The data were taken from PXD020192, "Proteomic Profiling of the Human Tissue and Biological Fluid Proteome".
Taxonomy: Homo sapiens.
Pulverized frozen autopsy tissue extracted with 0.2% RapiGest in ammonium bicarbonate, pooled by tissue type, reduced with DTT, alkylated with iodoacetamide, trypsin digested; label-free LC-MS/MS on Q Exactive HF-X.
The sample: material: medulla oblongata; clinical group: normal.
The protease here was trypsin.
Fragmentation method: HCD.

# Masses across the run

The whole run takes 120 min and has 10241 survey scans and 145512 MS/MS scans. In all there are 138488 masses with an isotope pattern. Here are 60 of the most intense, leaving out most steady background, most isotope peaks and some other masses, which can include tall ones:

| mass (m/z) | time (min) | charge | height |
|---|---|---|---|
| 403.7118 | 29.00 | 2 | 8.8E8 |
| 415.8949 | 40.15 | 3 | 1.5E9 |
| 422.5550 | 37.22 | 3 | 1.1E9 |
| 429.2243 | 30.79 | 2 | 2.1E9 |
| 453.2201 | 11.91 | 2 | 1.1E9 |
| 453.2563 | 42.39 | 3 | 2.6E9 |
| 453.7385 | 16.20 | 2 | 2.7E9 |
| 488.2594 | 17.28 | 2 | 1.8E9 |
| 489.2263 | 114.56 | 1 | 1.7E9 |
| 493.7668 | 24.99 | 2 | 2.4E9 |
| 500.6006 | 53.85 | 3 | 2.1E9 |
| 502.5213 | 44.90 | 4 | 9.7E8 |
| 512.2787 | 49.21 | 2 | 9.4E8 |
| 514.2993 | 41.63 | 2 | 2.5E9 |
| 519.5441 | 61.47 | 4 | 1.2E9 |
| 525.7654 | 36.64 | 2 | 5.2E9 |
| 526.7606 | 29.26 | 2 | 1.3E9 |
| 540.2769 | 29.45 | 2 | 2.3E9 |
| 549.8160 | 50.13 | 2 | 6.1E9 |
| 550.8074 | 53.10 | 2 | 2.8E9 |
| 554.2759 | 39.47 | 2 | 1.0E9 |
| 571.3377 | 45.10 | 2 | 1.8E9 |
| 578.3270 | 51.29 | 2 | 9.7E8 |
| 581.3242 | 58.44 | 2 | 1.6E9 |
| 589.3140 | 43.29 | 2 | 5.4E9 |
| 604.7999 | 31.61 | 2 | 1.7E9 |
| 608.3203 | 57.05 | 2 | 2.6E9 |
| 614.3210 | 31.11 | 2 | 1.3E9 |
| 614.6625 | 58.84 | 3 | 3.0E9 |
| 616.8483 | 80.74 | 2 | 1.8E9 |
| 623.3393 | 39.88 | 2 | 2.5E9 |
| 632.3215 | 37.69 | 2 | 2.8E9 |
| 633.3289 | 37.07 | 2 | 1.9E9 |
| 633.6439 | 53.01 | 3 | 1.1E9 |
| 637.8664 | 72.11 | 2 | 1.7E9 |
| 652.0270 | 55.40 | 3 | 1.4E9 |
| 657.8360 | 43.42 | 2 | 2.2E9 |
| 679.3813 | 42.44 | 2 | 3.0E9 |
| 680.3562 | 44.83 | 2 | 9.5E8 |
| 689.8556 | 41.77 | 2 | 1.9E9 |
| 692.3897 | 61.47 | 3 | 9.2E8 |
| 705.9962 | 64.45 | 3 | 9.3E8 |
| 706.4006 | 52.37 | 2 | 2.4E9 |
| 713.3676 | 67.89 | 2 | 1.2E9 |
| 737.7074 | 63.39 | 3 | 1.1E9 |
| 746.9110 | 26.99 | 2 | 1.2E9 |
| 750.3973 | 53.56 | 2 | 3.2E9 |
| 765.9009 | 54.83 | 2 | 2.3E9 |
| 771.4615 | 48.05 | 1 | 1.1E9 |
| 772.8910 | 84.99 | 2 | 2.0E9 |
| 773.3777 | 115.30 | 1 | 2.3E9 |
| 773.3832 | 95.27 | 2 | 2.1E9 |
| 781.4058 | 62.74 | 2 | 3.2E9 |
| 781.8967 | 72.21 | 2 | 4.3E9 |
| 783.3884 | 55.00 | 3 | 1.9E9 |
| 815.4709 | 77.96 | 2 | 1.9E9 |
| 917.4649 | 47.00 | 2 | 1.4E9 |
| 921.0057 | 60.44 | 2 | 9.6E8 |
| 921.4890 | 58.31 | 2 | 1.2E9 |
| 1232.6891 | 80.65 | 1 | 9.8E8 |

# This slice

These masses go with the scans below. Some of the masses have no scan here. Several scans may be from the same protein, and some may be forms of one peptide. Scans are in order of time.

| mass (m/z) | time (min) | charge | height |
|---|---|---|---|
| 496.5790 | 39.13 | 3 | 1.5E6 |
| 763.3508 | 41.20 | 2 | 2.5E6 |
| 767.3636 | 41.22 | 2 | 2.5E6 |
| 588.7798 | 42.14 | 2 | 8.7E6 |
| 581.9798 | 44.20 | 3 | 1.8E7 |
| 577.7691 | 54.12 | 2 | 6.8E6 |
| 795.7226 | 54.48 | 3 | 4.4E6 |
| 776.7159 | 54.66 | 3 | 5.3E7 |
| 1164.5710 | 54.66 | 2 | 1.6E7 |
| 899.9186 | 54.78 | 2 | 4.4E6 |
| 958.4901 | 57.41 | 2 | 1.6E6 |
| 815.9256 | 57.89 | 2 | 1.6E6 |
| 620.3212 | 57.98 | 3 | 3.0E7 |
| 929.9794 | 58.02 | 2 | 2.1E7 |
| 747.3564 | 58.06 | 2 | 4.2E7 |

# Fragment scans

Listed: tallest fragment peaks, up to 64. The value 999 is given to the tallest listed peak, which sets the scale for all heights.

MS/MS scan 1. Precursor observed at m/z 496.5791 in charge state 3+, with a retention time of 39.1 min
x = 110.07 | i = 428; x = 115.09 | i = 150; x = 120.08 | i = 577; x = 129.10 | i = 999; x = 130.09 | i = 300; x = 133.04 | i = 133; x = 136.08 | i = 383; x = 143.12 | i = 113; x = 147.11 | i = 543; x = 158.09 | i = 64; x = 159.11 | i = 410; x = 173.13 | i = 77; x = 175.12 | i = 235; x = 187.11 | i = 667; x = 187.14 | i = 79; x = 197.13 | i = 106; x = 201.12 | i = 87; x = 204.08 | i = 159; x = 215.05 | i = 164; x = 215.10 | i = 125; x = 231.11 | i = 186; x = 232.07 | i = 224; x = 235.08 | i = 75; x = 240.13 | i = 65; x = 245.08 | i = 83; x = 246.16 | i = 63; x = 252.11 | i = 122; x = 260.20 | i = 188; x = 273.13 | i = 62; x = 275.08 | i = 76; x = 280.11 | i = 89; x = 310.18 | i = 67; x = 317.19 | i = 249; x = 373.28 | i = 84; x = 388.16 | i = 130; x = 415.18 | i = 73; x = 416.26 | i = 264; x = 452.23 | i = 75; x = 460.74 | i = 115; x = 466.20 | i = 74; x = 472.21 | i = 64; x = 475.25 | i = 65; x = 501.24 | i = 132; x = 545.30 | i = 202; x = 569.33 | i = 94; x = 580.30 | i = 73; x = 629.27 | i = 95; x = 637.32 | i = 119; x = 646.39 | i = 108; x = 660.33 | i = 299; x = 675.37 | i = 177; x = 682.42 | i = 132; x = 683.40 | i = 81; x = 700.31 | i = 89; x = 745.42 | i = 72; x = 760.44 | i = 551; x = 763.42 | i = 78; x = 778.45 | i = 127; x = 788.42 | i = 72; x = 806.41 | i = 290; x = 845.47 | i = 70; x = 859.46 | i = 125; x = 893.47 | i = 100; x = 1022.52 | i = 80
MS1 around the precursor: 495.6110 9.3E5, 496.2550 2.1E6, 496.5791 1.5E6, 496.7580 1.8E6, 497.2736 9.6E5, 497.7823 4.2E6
Ions assigned: {"175.12": "y1 +R", "246.16": "y2 +A", "317.19": "y3 +A", "416.26": "y4 +V", "545.30": "y5 +E", "660.33": "y6 +D", "788.42": "y7 +K", "859.46": "y8 +A", "1022.52": "y9 +Y", "580.30": "y10++ +H", "637.32": "y11++ +N", "215.10": "b2 +DV", "466.20": "b4 +NH", "629.27": "b5 +Y", "700.31": "b6 +A", "472.21": "b8++ +KD", "158.09": "y1-NH3", "187.11": "a2", "110.07": "Imm-H", "136.08": "Imm-Y"}
Proposed peptide: DVNHYAKDEVAAR, probability 99%
Source protein: Spectrin alpha chain, non-erythrocytic 1 (SPTAN1, Q13813)

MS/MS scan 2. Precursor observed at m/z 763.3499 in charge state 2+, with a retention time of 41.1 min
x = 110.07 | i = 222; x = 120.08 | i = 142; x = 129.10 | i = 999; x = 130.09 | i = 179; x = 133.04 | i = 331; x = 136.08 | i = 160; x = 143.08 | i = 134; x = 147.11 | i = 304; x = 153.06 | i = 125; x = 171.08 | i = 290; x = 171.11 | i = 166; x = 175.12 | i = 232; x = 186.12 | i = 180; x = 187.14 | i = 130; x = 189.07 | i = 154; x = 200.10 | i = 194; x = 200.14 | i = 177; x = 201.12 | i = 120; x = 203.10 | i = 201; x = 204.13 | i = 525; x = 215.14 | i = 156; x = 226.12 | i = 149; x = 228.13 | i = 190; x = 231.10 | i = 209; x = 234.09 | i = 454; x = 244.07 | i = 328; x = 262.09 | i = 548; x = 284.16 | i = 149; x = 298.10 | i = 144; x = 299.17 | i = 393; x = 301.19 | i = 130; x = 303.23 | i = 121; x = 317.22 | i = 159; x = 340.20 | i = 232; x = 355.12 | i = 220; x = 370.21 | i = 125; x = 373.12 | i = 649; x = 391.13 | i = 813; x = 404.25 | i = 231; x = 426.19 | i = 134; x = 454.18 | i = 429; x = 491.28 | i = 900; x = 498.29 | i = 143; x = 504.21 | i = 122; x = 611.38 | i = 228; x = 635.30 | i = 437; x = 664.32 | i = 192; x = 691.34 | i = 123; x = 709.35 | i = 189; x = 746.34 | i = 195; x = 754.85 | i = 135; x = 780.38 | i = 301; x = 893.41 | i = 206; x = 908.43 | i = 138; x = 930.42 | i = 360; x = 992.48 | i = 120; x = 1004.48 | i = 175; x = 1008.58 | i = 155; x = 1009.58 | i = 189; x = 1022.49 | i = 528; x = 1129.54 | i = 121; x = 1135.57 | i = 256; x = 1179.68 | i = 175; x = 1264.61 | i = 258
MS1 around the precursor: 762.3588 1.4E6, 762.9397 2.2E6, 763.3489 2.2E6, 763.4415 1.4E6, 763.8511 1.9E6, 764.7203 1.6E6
Ions assigned: {"147.11": "y1 +K", "204.13": "y2 +G", "317.22": "y3 +L", "404.25": "y4 +S", "491.28": "y5 +S", "709.35": "y6 +W[Dioxidation]", "780.38": "y7 +A", "908.43": "y8 +Q", "1022.49": "y9 +N", "1135.57": "y10 +L", "1264.61": "y11 +E", "262.09": "b2 +C[Carbamidomethyl]T", "391.13": "b3 +E", "504.21": "b4 +L", "129.10": "y1-H2O", "130.09": "y1-NH3", "186.12": "y2-H2O", "691.34": "y6-H2O", "1004.48": "y9-H2O", "244.07": "b2-H2O", "373.12": "b3-H2O", "133.04": "a1", "234.09": "a2", "171.11": "int. LG", "200.10": "int. QA", "200.14": "int. LN-CO", "201.12": "int. SL", "203.10": "int. TE-CO", "228.13": "int. LN", "231.10": "int. TE"}
Proposed peptide: C[Carbamidomethyl]TELNQAW[Dioxidation]SSLGK, probability 90%
Source protein: Spectrin alpha chain, non-erythrocytic 1 (SPTAN1, Q13813)

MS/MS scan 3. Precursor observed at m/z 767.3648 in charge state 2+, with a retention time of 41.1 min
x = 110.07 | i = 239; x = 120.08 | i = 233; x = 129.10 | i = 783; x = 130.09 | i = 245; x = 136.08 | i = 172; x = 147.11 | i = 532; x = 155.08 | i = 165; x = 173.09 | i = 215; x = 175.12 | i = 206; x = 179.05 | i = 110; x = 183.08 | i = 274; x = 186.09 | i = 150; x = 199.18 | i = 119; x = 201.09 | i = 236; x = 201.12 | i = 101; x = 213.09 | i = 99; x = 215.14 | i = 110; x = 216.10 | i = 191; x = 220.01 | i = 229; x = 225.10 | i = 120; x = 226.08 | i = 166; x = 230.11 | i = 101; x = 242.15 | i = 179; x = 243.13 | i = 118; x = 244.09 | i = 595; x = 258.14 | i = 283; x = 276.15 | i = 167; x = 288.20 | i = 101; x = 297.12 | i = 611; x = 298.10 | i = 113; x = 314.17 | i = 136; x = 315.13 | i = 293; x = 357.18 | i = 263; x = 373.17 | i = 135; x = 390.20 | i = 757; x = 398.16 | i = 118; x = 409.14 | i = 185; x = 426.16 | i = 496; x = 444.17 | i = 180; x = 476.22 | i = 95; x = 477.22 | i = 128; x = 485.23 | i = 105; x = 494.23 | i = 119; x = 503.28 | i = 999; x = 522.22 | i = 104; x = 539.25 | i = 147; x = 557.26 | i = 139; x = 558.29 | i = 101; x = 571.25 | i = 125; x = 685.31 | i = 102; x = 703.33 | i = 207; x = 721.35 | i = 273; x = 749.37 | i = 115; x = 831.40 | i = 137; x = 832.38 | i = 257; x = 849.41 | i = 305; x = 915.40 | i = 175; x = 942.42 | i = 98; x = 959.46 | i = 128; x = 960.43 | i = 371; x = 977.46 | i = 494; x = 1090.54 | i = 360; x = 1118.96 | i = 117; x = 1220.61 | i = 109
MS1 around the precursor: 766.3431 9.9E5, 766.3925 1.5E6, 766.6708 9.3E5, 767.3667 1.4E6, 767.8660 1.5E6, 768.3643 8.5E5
Ions assigned: {"147.11": "y1 +K", "276.15": "y2 +E", "390.20": "y3 +N", "503.28": "y4 +I", "721.35": "y5 +W[Dioxidation]", "849.41": "y6 +Q", "977.46": "y7 +Q", "1090.54": "y8 +L", "201.09": "b2 +EA", "315.13": "b3 +N", "444.17": "b4 +E", "557.26": "b5 +L", "685.31": "b6 +Q", "129.10": "y1-H2O", "130.09": "y1-NH3", "258.14": "y2-H2O", "373.17": "y3-NH3", "703.33": "y5-H2O", "831.40": "y6-H2O", "832.38": "y6-NH3", "959.46": "y7-H2O", "960.43": "y7-NH3", "183.08": "b2-H2O", "297.12": "b3-H2O", "298.10": "b3-NH3", "426.16": "b4-H2O", "539.25": "b5-H2O", "173.09": "a2", "186.09": "int. AN", "215.14": "int. EL-CO", "216.10": "int. NE-CO", "226.08": "int. NE-H2O", "242.15": "int. LQ", "243.13": "int. EL", "244.09": "int. NE", "357.18": "int. NEL", "485.23": "int. NELQ"}
Proposed peptide: EANELQQW[Dioxidation]INEK, probability 90%
Source protein: Spectrin alpha chain, non-erythrocytic 1 (SPTAN1, Q13813)

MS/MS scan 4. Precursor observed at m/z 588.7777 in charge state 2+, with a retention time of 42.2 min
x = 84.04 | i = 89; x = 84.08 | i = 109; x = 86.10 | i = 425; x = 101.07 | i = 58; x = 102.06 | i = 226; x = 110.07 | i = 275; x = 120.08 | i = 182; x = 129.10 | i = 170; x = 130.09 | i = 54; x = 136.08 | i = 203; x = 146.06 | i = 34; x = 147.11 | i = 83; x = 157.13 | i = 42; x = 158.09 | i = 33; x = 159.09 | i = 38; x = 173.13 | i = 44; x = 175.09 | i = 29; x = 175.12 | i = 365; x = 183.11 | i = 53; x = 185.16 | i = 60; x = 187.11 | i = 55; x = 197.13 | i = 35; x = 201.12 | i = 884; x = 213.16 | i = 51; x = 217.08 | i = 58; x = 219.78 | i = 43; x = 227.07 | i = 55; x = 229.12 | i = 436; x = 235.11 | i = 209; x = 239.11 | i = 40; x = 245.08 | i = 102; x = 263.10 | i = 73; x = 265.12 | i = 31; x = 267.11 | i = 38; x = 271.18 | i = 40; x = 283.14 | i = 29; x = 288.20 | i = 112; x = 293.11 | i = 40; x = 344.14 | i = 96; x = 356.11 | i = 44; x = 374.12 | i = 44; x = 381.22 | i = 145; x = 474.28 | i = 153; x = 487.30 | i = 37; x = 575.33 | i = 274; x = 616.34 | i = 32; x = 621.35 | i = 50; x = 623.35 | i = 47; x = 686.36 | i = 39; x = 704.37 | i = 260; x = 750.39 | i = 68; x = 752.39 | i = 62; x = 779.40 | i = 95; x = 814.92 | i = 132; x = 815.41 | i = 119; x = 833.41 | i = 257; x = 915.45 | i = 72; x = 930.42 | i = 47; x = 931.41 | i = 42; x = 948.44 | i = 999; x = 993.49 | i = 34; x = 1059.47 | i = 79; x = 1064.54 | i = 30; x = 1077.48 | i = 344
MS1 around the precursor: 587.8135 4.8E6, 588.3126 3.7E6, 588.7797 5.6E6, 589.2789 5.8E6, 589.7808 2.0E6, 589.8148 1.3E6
Ions assigned: {"175.12": "y1 +R", "288.20": "y2 +I", "474.28": "y3 +W", "575.33": "y4 +T", "704.37": "y5 +E", "833.41": "y6 +E", "948.44": "y7 +D", "1077.48": "y8 +E", "229.12": "b2 +VE", "344.14": "b3 +D", "158.09": "y1-NH3", "271.18": "y2-NH3", "686.36": "y5-H2O", "815.41": "y6-H2O", "930.42": "y7-H2O", "931.41": "y7-NH3", "1059.47": "y8-H2O", "201.12": "a2", "217.08": "int. ED-CO", "227.07": "int. ED-H2O", "245.08": "int. ED", "356.11": "int. EDE-H2O", "374.12": "int. EDE", "84.04": "Imm-E-H2O", "86.10": "Imm-L/I", "102.06": "Imm-E", "159.09": "Imm-W"}
Proposed peptide: VEDEETWIR, probability 99%
Source protein: Spectrin alpha chain, non-erythrocytic 1 (SPTAN1, Q13813)

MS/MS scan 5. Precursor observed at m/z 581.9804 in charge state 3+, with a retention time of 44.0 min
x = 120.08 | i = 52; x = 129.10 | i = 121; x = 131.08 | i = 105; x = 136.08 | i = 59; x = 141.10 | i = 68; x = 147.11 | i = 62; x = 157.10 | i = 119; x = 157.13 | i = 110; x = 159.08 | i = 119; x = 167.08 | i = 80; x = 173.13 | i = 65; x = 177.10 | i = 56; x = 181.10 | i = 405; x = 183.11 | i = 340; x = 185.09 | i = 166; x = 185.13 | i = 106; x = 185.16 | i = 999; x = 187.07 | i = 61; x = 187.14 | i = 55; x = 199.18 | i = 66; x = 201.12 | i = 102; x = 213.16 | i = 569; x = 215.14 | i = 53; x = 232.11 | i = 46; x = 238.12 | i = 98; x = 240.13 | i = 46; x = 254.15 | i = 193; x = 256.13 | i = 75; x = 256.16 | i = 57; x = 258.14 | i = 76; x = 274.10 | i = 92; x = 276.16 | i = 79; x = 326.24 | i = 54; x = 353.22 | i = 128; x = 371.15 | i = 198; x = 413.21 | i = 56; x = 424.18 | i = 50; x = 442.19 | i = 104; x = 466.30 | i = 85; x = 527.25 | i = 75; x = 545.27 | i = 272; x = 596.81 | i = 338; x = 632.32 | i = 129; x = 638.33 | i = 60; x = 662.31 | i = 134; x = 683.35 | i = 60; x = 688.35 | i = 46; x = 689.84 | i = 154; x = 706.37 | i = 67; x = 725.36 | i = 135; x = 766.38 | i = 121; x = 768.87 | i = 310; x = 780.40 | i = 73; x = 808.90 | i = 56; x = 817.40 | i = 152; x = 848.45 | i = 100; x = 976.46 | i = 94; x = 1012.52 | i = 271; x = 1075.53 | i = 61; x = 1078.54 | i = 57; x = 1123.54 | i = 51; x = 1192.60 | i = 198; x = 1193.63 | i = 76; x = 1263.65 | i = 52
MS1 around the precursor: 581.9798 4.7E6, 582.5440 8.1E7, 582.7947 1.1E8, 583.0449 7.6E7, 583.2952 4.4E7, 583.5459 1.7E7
Ions assigned: {"662.31": "y6", "976.46": "y9 +NSL", "1075.53": "y10 +V", "688.35": "y13++ +GDK", "780.40": "y15++ +AL", "185.13": "b2 +LA", "256.16": "b3 +A", "157.13": "a2"}
Proposed peptide: LAALGDKVNSLGETAER, probability 80%; alternatively something unlisted, probability 20%
Source protein: Spectrin alpha chain, non-erythrocytic 1 (SPTAN1, Q13813), if the peptide is right

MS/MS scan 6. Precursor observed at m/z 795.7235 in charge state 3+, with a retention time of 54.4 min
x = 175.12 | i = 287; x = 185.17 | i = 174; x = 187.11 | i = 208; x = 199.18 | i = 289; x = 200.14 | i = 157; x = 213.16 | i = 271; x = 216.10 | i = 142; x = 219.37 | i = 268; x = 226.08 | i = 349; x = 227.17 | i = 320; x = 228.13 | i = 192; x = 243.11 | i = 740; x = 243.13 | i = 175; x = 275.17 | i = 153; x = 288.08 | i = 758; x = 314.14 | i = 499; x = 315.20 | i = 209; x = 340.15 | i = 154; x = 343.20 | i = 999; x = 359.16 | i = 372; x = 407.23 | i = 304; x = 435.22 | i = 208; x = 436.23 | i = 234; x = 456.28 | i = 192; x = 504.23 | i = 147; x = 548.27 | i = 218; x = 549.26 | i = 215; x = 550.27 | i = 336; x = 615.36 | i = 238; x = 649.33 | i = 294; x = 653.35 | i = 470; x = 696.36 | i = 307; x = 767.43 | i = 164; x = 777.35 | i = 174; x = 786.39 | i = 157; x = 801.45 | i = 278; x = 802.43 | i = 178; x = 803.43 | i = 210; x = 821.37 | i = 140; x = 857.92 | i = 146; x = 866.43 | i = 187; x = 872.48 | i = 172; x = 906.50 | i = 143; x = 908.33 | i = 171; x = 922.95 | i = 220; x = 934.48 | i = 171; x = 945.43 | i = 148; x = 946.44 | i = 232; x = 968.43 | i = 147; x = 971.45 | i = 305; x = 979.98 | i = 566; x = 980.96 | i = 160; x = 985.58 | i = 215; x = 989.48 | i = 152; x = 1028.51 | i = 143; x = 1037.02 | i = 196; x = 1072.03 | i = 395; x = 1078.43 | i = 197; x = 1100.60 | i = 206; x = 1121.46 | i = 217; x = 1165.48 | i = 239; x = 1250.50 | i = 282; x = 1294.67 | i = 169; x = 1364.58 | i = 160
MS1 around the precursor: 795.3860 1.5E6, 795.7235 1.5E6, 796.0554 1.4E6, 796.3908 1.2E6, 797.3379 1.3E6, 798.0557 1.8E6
Ions assigned: {"175.12": "y1 +R", "615.36": "y5", "801.45": "y7 +SV", "872.48": "y8 +A", "985.58": "y9 +L", "1100.60": "y10 +D", "1294.67": "y11 +H[Carbamidomethyl]", "922.95": "y16++", "979.98": "y17++ +N", "1072.03": "y19++ +AL", "243.11": "b2 +NQ", "314.14": "b3 +A", "971.45": "y17-NH3++", "226.08": "b2-NH3"}
Proposed peptide: NQALNTDNYGH[Carbamidomethyl]DLASVQALQR, probability 35%; alternatively NQALNTD[Carbamidomethyl]NYGHDLASVQALQR, probability 35%; alternatively something unlisted, probability 30%
Same sequence; the site is what is uncertain.
Source protein: Spectrin alpha chain, non-erythrocytic 1 (SPTAN1, Q13813), if the peptide is right

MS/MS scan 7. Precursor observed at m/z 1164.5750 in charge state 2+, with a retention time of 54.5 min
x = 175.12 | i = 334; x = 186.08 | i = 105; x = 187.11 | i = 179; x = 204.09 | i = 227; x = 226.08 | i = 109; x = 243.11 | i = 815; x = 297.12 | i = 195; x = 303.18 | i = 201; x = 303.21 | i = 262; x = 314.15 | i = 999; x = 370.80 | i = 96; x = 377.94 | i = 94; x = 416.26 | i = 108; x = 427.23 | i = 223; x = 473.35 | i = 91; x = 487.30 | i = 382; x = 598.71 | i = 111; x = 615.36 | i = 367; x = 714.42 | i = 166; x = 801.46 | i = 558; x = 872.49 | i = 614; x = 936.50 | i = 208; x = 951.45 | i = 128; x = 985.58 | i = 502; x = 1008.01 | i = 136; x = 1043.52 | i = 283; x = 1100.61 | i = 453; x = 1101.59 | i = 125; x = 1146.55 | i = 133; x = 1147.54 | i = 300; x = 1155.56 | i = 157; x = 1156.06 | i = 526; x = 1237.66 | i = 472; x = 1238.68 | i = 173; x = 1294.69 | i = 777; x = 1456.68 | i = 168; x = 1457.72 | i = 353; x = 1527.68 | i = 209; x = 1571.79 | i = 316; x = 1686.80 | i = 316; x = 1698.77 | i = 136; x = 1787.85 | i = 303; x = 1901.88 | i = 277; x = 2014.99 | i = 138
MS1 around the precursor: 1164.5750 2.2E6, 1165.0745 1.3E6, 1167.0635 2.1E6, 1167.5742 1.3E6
Ions assigned: {"175.12": "y1 +R", "303.18": "y2 +Q", "416.26": "y3 +L", "487.30": "y4 +A", "615.36": "y5 +Q", "714.42": "y6 +V", "801.46": "y7 +S", "872.49": "y8 +A", "985.58": "y9 +L", "1100.61": "y10 +D", "1237.66": "y11 +H", "1294.69": "y12 +G", "1457.72": "y13 +Y", "1571.79": "y14 +N", "1686.80": "y15 +D", "1787.85": "y16 +T", "1901.88": "y17 +N", "951.45": "y17++", "2014.99": "y18 +L", "1008.01": "y18++", "1043.52": "y19++ +A", "243.11": "b2 +NQ", "314.15": "b3 +A", "427.23": "b4 +L", "1527.68": "b14", "226.08": "b2-NH3", "297.12": "b3-NH3", "1155.56": "precursor-H2O++", "1156.06": "precursor-NH3++", "187.11": "int. SV"}
Proposed peptide: NQALNTDNYGHDLASVQALQR, probability 99%
Source protein: Spectrin alpha chain, non-erythrocytic 1 (SPTAN1, Q13813)

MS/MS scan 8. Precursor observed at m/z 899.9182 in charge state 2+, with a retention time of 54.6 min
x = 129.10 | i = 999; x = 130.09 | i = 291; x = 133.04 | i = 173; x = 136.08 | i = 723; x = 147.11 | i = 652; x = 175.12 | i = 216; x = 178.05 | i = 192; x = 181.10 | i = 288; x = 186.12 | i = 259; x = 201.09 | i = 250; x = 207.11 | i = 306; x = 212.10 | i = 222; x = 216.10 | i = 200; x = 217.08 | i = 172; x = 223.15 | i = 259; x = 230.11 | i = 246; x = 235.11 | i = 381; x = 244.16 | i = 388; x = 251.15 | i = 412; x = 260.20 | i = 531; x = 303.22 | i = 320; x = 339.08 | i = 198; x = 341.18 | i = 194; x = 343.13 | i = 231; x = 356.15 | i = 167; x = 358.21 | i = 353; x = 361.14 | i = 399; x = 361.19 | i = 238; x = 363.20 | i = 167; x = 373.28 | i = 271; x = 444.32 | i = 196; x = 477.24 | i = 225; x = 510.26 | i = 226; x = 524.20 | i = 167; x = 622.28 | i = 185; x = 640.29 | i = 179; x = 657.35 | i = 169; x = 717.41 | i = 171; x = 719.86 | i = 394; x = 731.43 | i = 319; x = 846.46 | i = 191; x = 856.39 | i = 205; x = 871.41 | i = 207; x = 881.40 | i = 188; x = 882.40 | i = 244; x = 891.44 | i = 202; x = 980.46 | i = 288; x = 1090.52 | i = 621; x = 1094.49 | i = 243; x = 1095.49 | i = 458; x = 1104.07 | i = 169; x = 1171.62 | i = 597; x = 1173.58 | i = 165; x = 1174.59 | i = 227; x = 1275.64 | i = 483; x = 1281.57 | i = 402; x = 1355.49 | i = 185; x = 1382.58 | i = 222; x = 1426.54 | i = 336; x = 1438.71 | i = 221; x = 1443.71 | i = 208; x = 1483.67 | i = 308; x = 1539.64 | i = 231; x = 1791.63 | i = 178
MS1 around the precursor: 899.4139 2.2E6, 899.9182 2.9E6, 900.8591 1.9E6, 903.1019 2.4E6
Ions assigned: {"147.11": "y1 +K", "260.20": "y2 +L", "373.28": "y3 +L", "444.32": "y4 +A", "731.43": "y7 +SAE", "846.46": "y8 +D", "1090.52": "y10 +DE", "1275.64": "y12 +GK", "1438.71": "y13 +Y", "719.86": "y13++", "871.41": "y16++ +STD", "361.14": "b4", "524.20": "b5 +Y", "1426.54": "b14", "1539.64": "b15 +L", "129.10": "y1-H2O", "130.09": "y1-NH3", "343.13": "b4-H2O", "136.08": "Imm-Y"}
Proposed peptide: GSTDYGKDEDSAEALLK, probability 99%
Source protein: Spectrin alpha chain, non-erythrocytic 1 (SPTAN1, Q13813)

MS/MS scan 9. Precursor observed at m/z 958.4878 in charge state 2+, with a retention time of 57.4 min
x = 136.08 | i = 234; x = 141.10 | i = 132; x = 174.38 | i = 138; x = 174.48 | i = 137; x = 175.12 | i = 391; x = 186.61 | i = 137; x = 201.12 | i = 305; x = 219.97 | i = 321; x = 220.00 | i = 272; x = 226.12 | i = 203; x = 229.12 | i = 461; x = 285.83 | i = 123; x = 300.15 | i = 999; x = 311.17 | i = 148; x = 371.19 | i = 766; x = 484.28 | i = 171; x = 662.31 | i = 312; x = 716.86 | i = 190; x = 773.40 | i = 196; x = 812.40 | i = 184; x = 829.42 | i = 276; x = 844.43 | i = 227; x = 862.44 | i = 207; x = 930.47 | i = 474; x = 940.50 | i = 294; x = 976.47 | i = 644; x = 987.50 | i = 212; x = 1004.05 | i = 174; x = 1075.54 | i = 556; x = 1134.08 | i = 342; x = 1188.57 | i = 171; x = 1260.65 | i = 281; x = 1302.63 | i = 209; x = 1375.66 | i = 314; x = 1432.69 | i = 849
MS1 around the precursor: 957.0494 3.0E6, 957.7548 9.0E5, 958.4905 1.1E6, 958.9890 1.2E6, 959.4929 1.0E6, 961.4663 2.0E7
Ions assigned: {"175.12": "y1 +R", "662.31": "y6", "862.44": "y8 +SL", "976.47": "y9 +N", "1075.54": "y10 +V", "1260.65": "y11 +K[Carbamidomethyl]", "1375.66": "y12 +D", "1432.69": "y13 +G", "716.86": "y13++", "773.40": "y14++ +L", "844.43": "y16++ +AA", "229.12": "b2 +DL", "300.15": "b3 +A", "371.19": "b4 +A", "484.28": "b5 +L", "940.50": "b9", "201.12": "a2"}
Proposed peptide: DLAALGDK[Carbamidomethyl]VNSLGETAER, probability 75%; alternatively something unlisted, probability 25%
Source protein: Spectrin alpha chain, non-erythrocytic 1 (SPTAN1, Q13813), if the peptide is right

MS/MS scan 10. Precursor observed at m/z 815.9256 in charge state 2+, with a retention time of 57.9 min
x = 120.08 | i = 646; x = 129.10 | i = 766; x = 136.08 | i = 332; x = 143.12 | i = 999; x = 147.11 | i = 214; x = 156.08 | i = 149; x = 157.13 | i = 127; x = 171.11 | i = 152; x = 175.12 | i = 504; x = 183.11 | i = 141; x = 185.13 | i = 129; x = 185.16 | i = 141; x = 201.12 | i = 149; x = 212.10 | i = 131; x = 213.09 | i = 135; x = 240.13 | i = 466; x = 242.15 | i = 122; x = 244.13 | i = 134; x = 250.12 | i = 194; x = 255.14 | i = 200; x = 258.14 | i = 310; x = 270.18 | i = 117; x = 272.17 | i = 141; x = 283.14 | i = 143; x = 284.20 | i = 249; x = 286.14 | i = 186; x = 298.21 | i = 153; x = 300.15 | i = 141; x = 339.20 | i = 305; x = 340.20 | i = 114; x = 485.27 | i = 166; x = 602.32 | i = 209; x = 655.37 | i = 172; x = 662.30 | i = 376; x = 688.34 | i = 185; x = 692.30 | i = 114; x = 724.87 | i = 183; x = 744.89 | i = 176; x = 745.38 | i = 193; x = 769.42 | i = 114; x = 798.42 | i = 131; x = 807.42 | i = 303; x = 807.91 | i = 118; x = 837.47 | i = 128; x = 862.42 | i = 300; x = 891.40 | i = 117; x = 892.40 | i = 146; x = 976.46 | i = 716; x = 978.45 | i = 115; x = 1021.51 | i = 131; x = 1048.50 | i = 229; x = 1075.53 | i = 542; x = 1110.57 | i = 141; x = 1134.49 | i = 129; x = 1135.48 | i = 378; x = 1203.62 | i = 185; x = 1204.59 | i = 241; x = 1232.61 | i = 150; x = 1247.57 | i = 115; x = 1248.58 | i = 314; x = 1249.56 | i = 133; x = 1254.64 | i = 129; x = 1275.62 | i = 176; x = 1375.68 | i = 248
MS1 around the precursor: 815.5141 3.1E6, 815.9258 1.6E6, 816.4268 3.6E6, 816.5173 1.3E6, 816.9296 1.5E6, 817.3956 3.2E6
Ions assigned: {"175.12": "y1 +R", "662.30": "y6", "862.42": "y8 +SL", "976.46": "y9 +N", "1075.53": "y10 +V", "1203.62": "y11 +K", "602.32": "y11++", "1375.68": "y13 +GD", "688.34": "y13++", "744.89": "y14++ +L", "655.37": "b7", "769.42": "b8 +N", "485.27": "b10++ +SL", "807.42": "precursor-NH3++", "240.13": "int. SLG-H2O", "242.15": "int. ALG", "258.14": "int. SLG", "286.14": "int. LGD", "300.15": "int. LGE"}
Proposed peptide: AALGDKVNSLGETAER, probability 99%
Source protein: Spectrin alpha chain, non-erythrocytic 1 (SPTAN1, Q13813)

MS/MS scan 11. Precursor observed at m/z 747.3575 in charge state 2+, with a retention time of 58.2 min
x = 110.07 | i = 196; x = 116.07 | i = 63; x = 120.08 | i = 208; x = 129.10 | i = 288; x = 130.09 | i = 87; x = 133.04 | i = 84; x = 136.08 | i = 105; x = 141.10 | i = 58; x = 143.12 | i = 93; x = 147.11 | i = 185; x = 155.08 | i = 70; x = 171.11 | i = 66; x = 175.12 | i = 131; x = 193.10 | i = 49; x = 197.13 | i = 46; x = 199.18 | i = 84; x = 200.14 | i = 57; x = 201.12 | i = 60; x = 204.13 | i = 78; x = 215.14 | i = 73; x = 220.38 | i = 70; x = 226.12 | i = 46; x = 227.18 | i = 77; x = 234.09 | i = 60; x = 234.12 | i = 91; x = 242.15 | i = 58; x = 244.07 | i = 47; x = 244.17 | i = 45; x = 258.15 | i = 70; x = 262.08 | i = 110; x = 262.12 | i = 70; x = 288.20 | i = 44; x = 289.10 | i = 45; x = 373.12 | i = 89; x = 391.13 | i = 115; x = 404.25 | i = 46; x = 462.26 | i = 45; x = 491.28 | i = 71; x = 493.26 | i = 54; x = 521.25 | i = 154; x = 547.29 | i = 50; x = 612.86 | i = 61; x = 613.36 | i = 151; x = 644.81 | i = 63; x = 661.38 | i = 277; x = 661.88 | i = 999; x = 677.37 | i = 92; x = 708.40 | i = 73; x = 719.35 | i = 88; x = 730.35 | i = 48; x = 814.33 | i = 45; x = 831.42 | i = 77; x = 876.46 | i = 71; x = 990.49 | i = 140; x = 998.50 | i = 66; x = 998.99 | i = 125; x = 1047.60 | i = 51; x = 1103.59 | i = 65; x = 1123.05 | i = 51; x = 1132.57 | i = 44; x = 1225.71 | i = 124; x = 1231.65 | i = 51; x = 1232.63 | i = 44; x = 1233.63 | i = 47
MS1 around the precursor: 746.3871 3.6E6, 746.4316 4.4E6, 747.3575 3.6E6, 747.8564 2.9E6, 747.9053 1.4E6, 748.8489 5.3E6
Relative to scan 2, this peptide measures about 31.98 Da lighter. Shared peaks include that scan's b2, b3, y1, y2, y4 and y5. Shifted by that mass: that scan's y6 to 677.37, y8 to 876.46, y9 to 990.49, y10 to 1103.59, y11 to 1232.63.
Ions assigned: {"147.11": "y1 +K", "204.13": "y2 +G", "404.25": "y4 +SL", "491.28": "y5 +S", "677.37": "y6 +W", "876.46": "y8 +QA", "990.49": "y9 +N", "1103.59": "y10 +L", "1232.63": "y11 +E", "262.08": "b2 +C[Carbamidomethyl]T", "391.13": "b3 +E", "129.10": "y1-H2O", "130.09": "y1-NH3", "244.07": "b2-H2O", "373.12": "b3-H2O", "133.04": "a1", "234.09": "a2", "258.15": "int. SLG", "1233.63": "y11 13C"}
Proposed peptide: C[Carbamidomethyl]TELNQAWSSLGK, probability 99%
Source protein: Spectrin alpha chain, non-erythrocytic 1 (SPTAN1, Q13813)

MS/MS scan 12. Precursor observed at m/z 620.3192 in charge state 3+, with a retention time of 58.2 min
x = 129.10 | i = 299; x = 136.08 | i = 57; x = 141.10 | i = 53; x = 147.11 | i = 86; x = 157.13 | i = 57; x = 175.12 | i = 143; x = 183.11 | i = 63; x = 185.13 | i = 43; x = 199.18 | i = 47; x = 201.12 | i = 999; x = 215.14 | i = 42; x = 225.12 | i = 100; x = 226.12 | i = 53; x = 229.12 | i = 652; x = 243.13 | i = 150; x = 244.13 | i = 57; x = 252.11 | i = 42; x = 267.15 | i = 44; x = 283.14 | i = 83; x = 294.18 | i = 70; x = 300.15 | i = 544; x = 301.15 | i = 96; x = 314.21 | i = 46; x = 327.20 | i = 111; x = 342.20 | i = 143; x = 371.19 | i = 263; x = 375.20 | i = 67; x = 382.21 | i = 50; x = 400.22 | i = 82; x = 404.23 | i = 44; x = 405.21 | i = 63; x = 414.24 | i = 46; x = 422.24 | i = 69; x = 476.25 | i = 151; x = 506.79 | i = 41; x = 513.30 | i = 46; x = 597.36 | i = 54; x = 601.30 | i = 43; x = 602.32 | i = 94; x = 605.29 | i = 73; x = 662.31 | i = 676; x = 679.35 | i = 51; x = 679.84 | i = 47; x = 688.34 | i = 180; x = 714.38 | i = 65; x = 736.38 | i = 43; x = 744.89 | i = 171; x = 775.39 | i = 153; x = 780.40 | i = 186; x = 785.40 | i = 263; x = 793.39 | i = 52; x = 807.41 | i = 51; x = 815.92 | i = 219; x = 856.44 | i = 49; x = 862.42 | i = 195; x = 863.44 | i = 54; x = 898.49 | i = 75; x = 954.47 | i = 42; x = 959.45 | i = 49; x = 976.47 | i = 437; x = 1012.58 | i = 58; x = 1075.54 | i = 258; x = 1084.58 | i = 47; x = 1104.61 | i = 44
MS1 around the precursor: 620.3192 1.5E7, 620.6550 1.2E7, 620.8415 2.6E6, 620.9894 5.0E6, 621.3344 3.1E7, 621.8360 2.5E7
Compared with scan 10, the neutral mass is about 228.10 Da heavier. Shared peaks include scan 10's y1, y6, y8, y9, y10, y11++, y13++ and y14++.
Ions assigned: {"175.12": "y1 +R", "375.20": "y3 +AE", "476.25": "y4 +T", "605.29": "y5 +E", "662.31": "y6 +G", "775.39": "y7 +L", "862.42": "y8 +S", "976.47": "y9 +N", "1075.54": "y10 +V", "602.32": "y11++ +K", "688.34": "y13++ +GD", "744.89": "y14++ +L", "780.40": "y15++ +A", "815.92": "y16++ +A", "229.12": "b2 +DL", "300.15": "b3 +A", "371.19": "b4 +A", "959.45": "y9-NH3", "679.84": "y13-NH3++", "736.38": "y14-NH3++", "807.41": "y16-NH3++", "201.12": "a2", "157.13": "int. LA-CO", "185.13": "int. LA", "244.13": "int. DK", "400.22": "int. GDKV", "414.24": "int. LGDK"}
Proposed peptide: DLAALGDKVNSLGETAER, probability 99%
Source protein: Spectrin alpha chain, non-erythrocytic 1 (SPTAN1, Q13813)

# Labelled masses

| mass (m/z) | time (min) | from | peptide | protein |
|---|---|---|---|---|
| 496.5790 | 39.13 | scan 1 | DVNHYAKDEVAAR | SPTAN1 |
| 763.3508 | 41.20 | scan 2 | C[Carbamidomethyl]TELNQAW[Dioxidation]SSLGK | SPTAN1 |
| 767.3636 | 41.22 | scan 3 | EANELQQW[Dioxidation]INEK | SPTAN1 |
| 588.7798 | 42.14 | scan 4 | VEDEETWIR | SPTAN1 |
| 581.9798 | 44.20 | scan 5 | LAALGDKVNSLGETAER (uncertain) | SPTAN1, if the peptide is right |
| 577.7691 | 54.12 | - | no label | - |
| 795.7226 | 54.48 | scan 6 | NQALNTDNYGH[Carbamidomethyl]DLASVQALQR (only a guess) | SPTAN1, if the peptide is right |
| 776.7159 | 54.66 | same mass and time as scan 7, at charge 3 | NQALNTDNYGHDLASVQALQR | SPTAN1 |
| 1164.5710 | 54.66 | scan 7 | NQALNTDNYGHDLASVQALQR | SPTAN1 |
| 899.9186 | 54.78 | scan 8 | GSTDYGKDEDSAEALLK | SPTAN1 |
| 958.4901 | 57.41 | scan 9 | DLAALGDK[Carbamidomethyl]VNSLGETAER (uncertain) | SPTAN1, if the peptide is right |
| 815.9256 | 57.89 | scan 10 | AALGDKVNSLGETAER | SPTAN1 |
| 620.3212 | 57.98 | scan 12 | DLAALGDKVNSLGETAER | SPTAN1 |
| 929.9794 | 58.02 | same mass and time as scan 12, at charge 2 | DLAALGDKVNSLGETAER | SPTAN1 |
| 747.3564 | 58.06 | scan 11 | C[Carbamidomethyl]TELNQAWSSLGK | SPTAN1 |

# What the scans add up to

- Scans 1, 2, 3, 4, 7, 8, 10, 11 and 12: 8 peptides of Spectrin alpha chain, non-erythrocytic 1 (SPTAN1, Q13813). These scans cover residues 640-652, 793-801, 914-930, 1099-1110, 1253-1273, 1281-1298 and 1314-1326 of its 2472 residues. Scans 5, 6 and 9 may belong here too.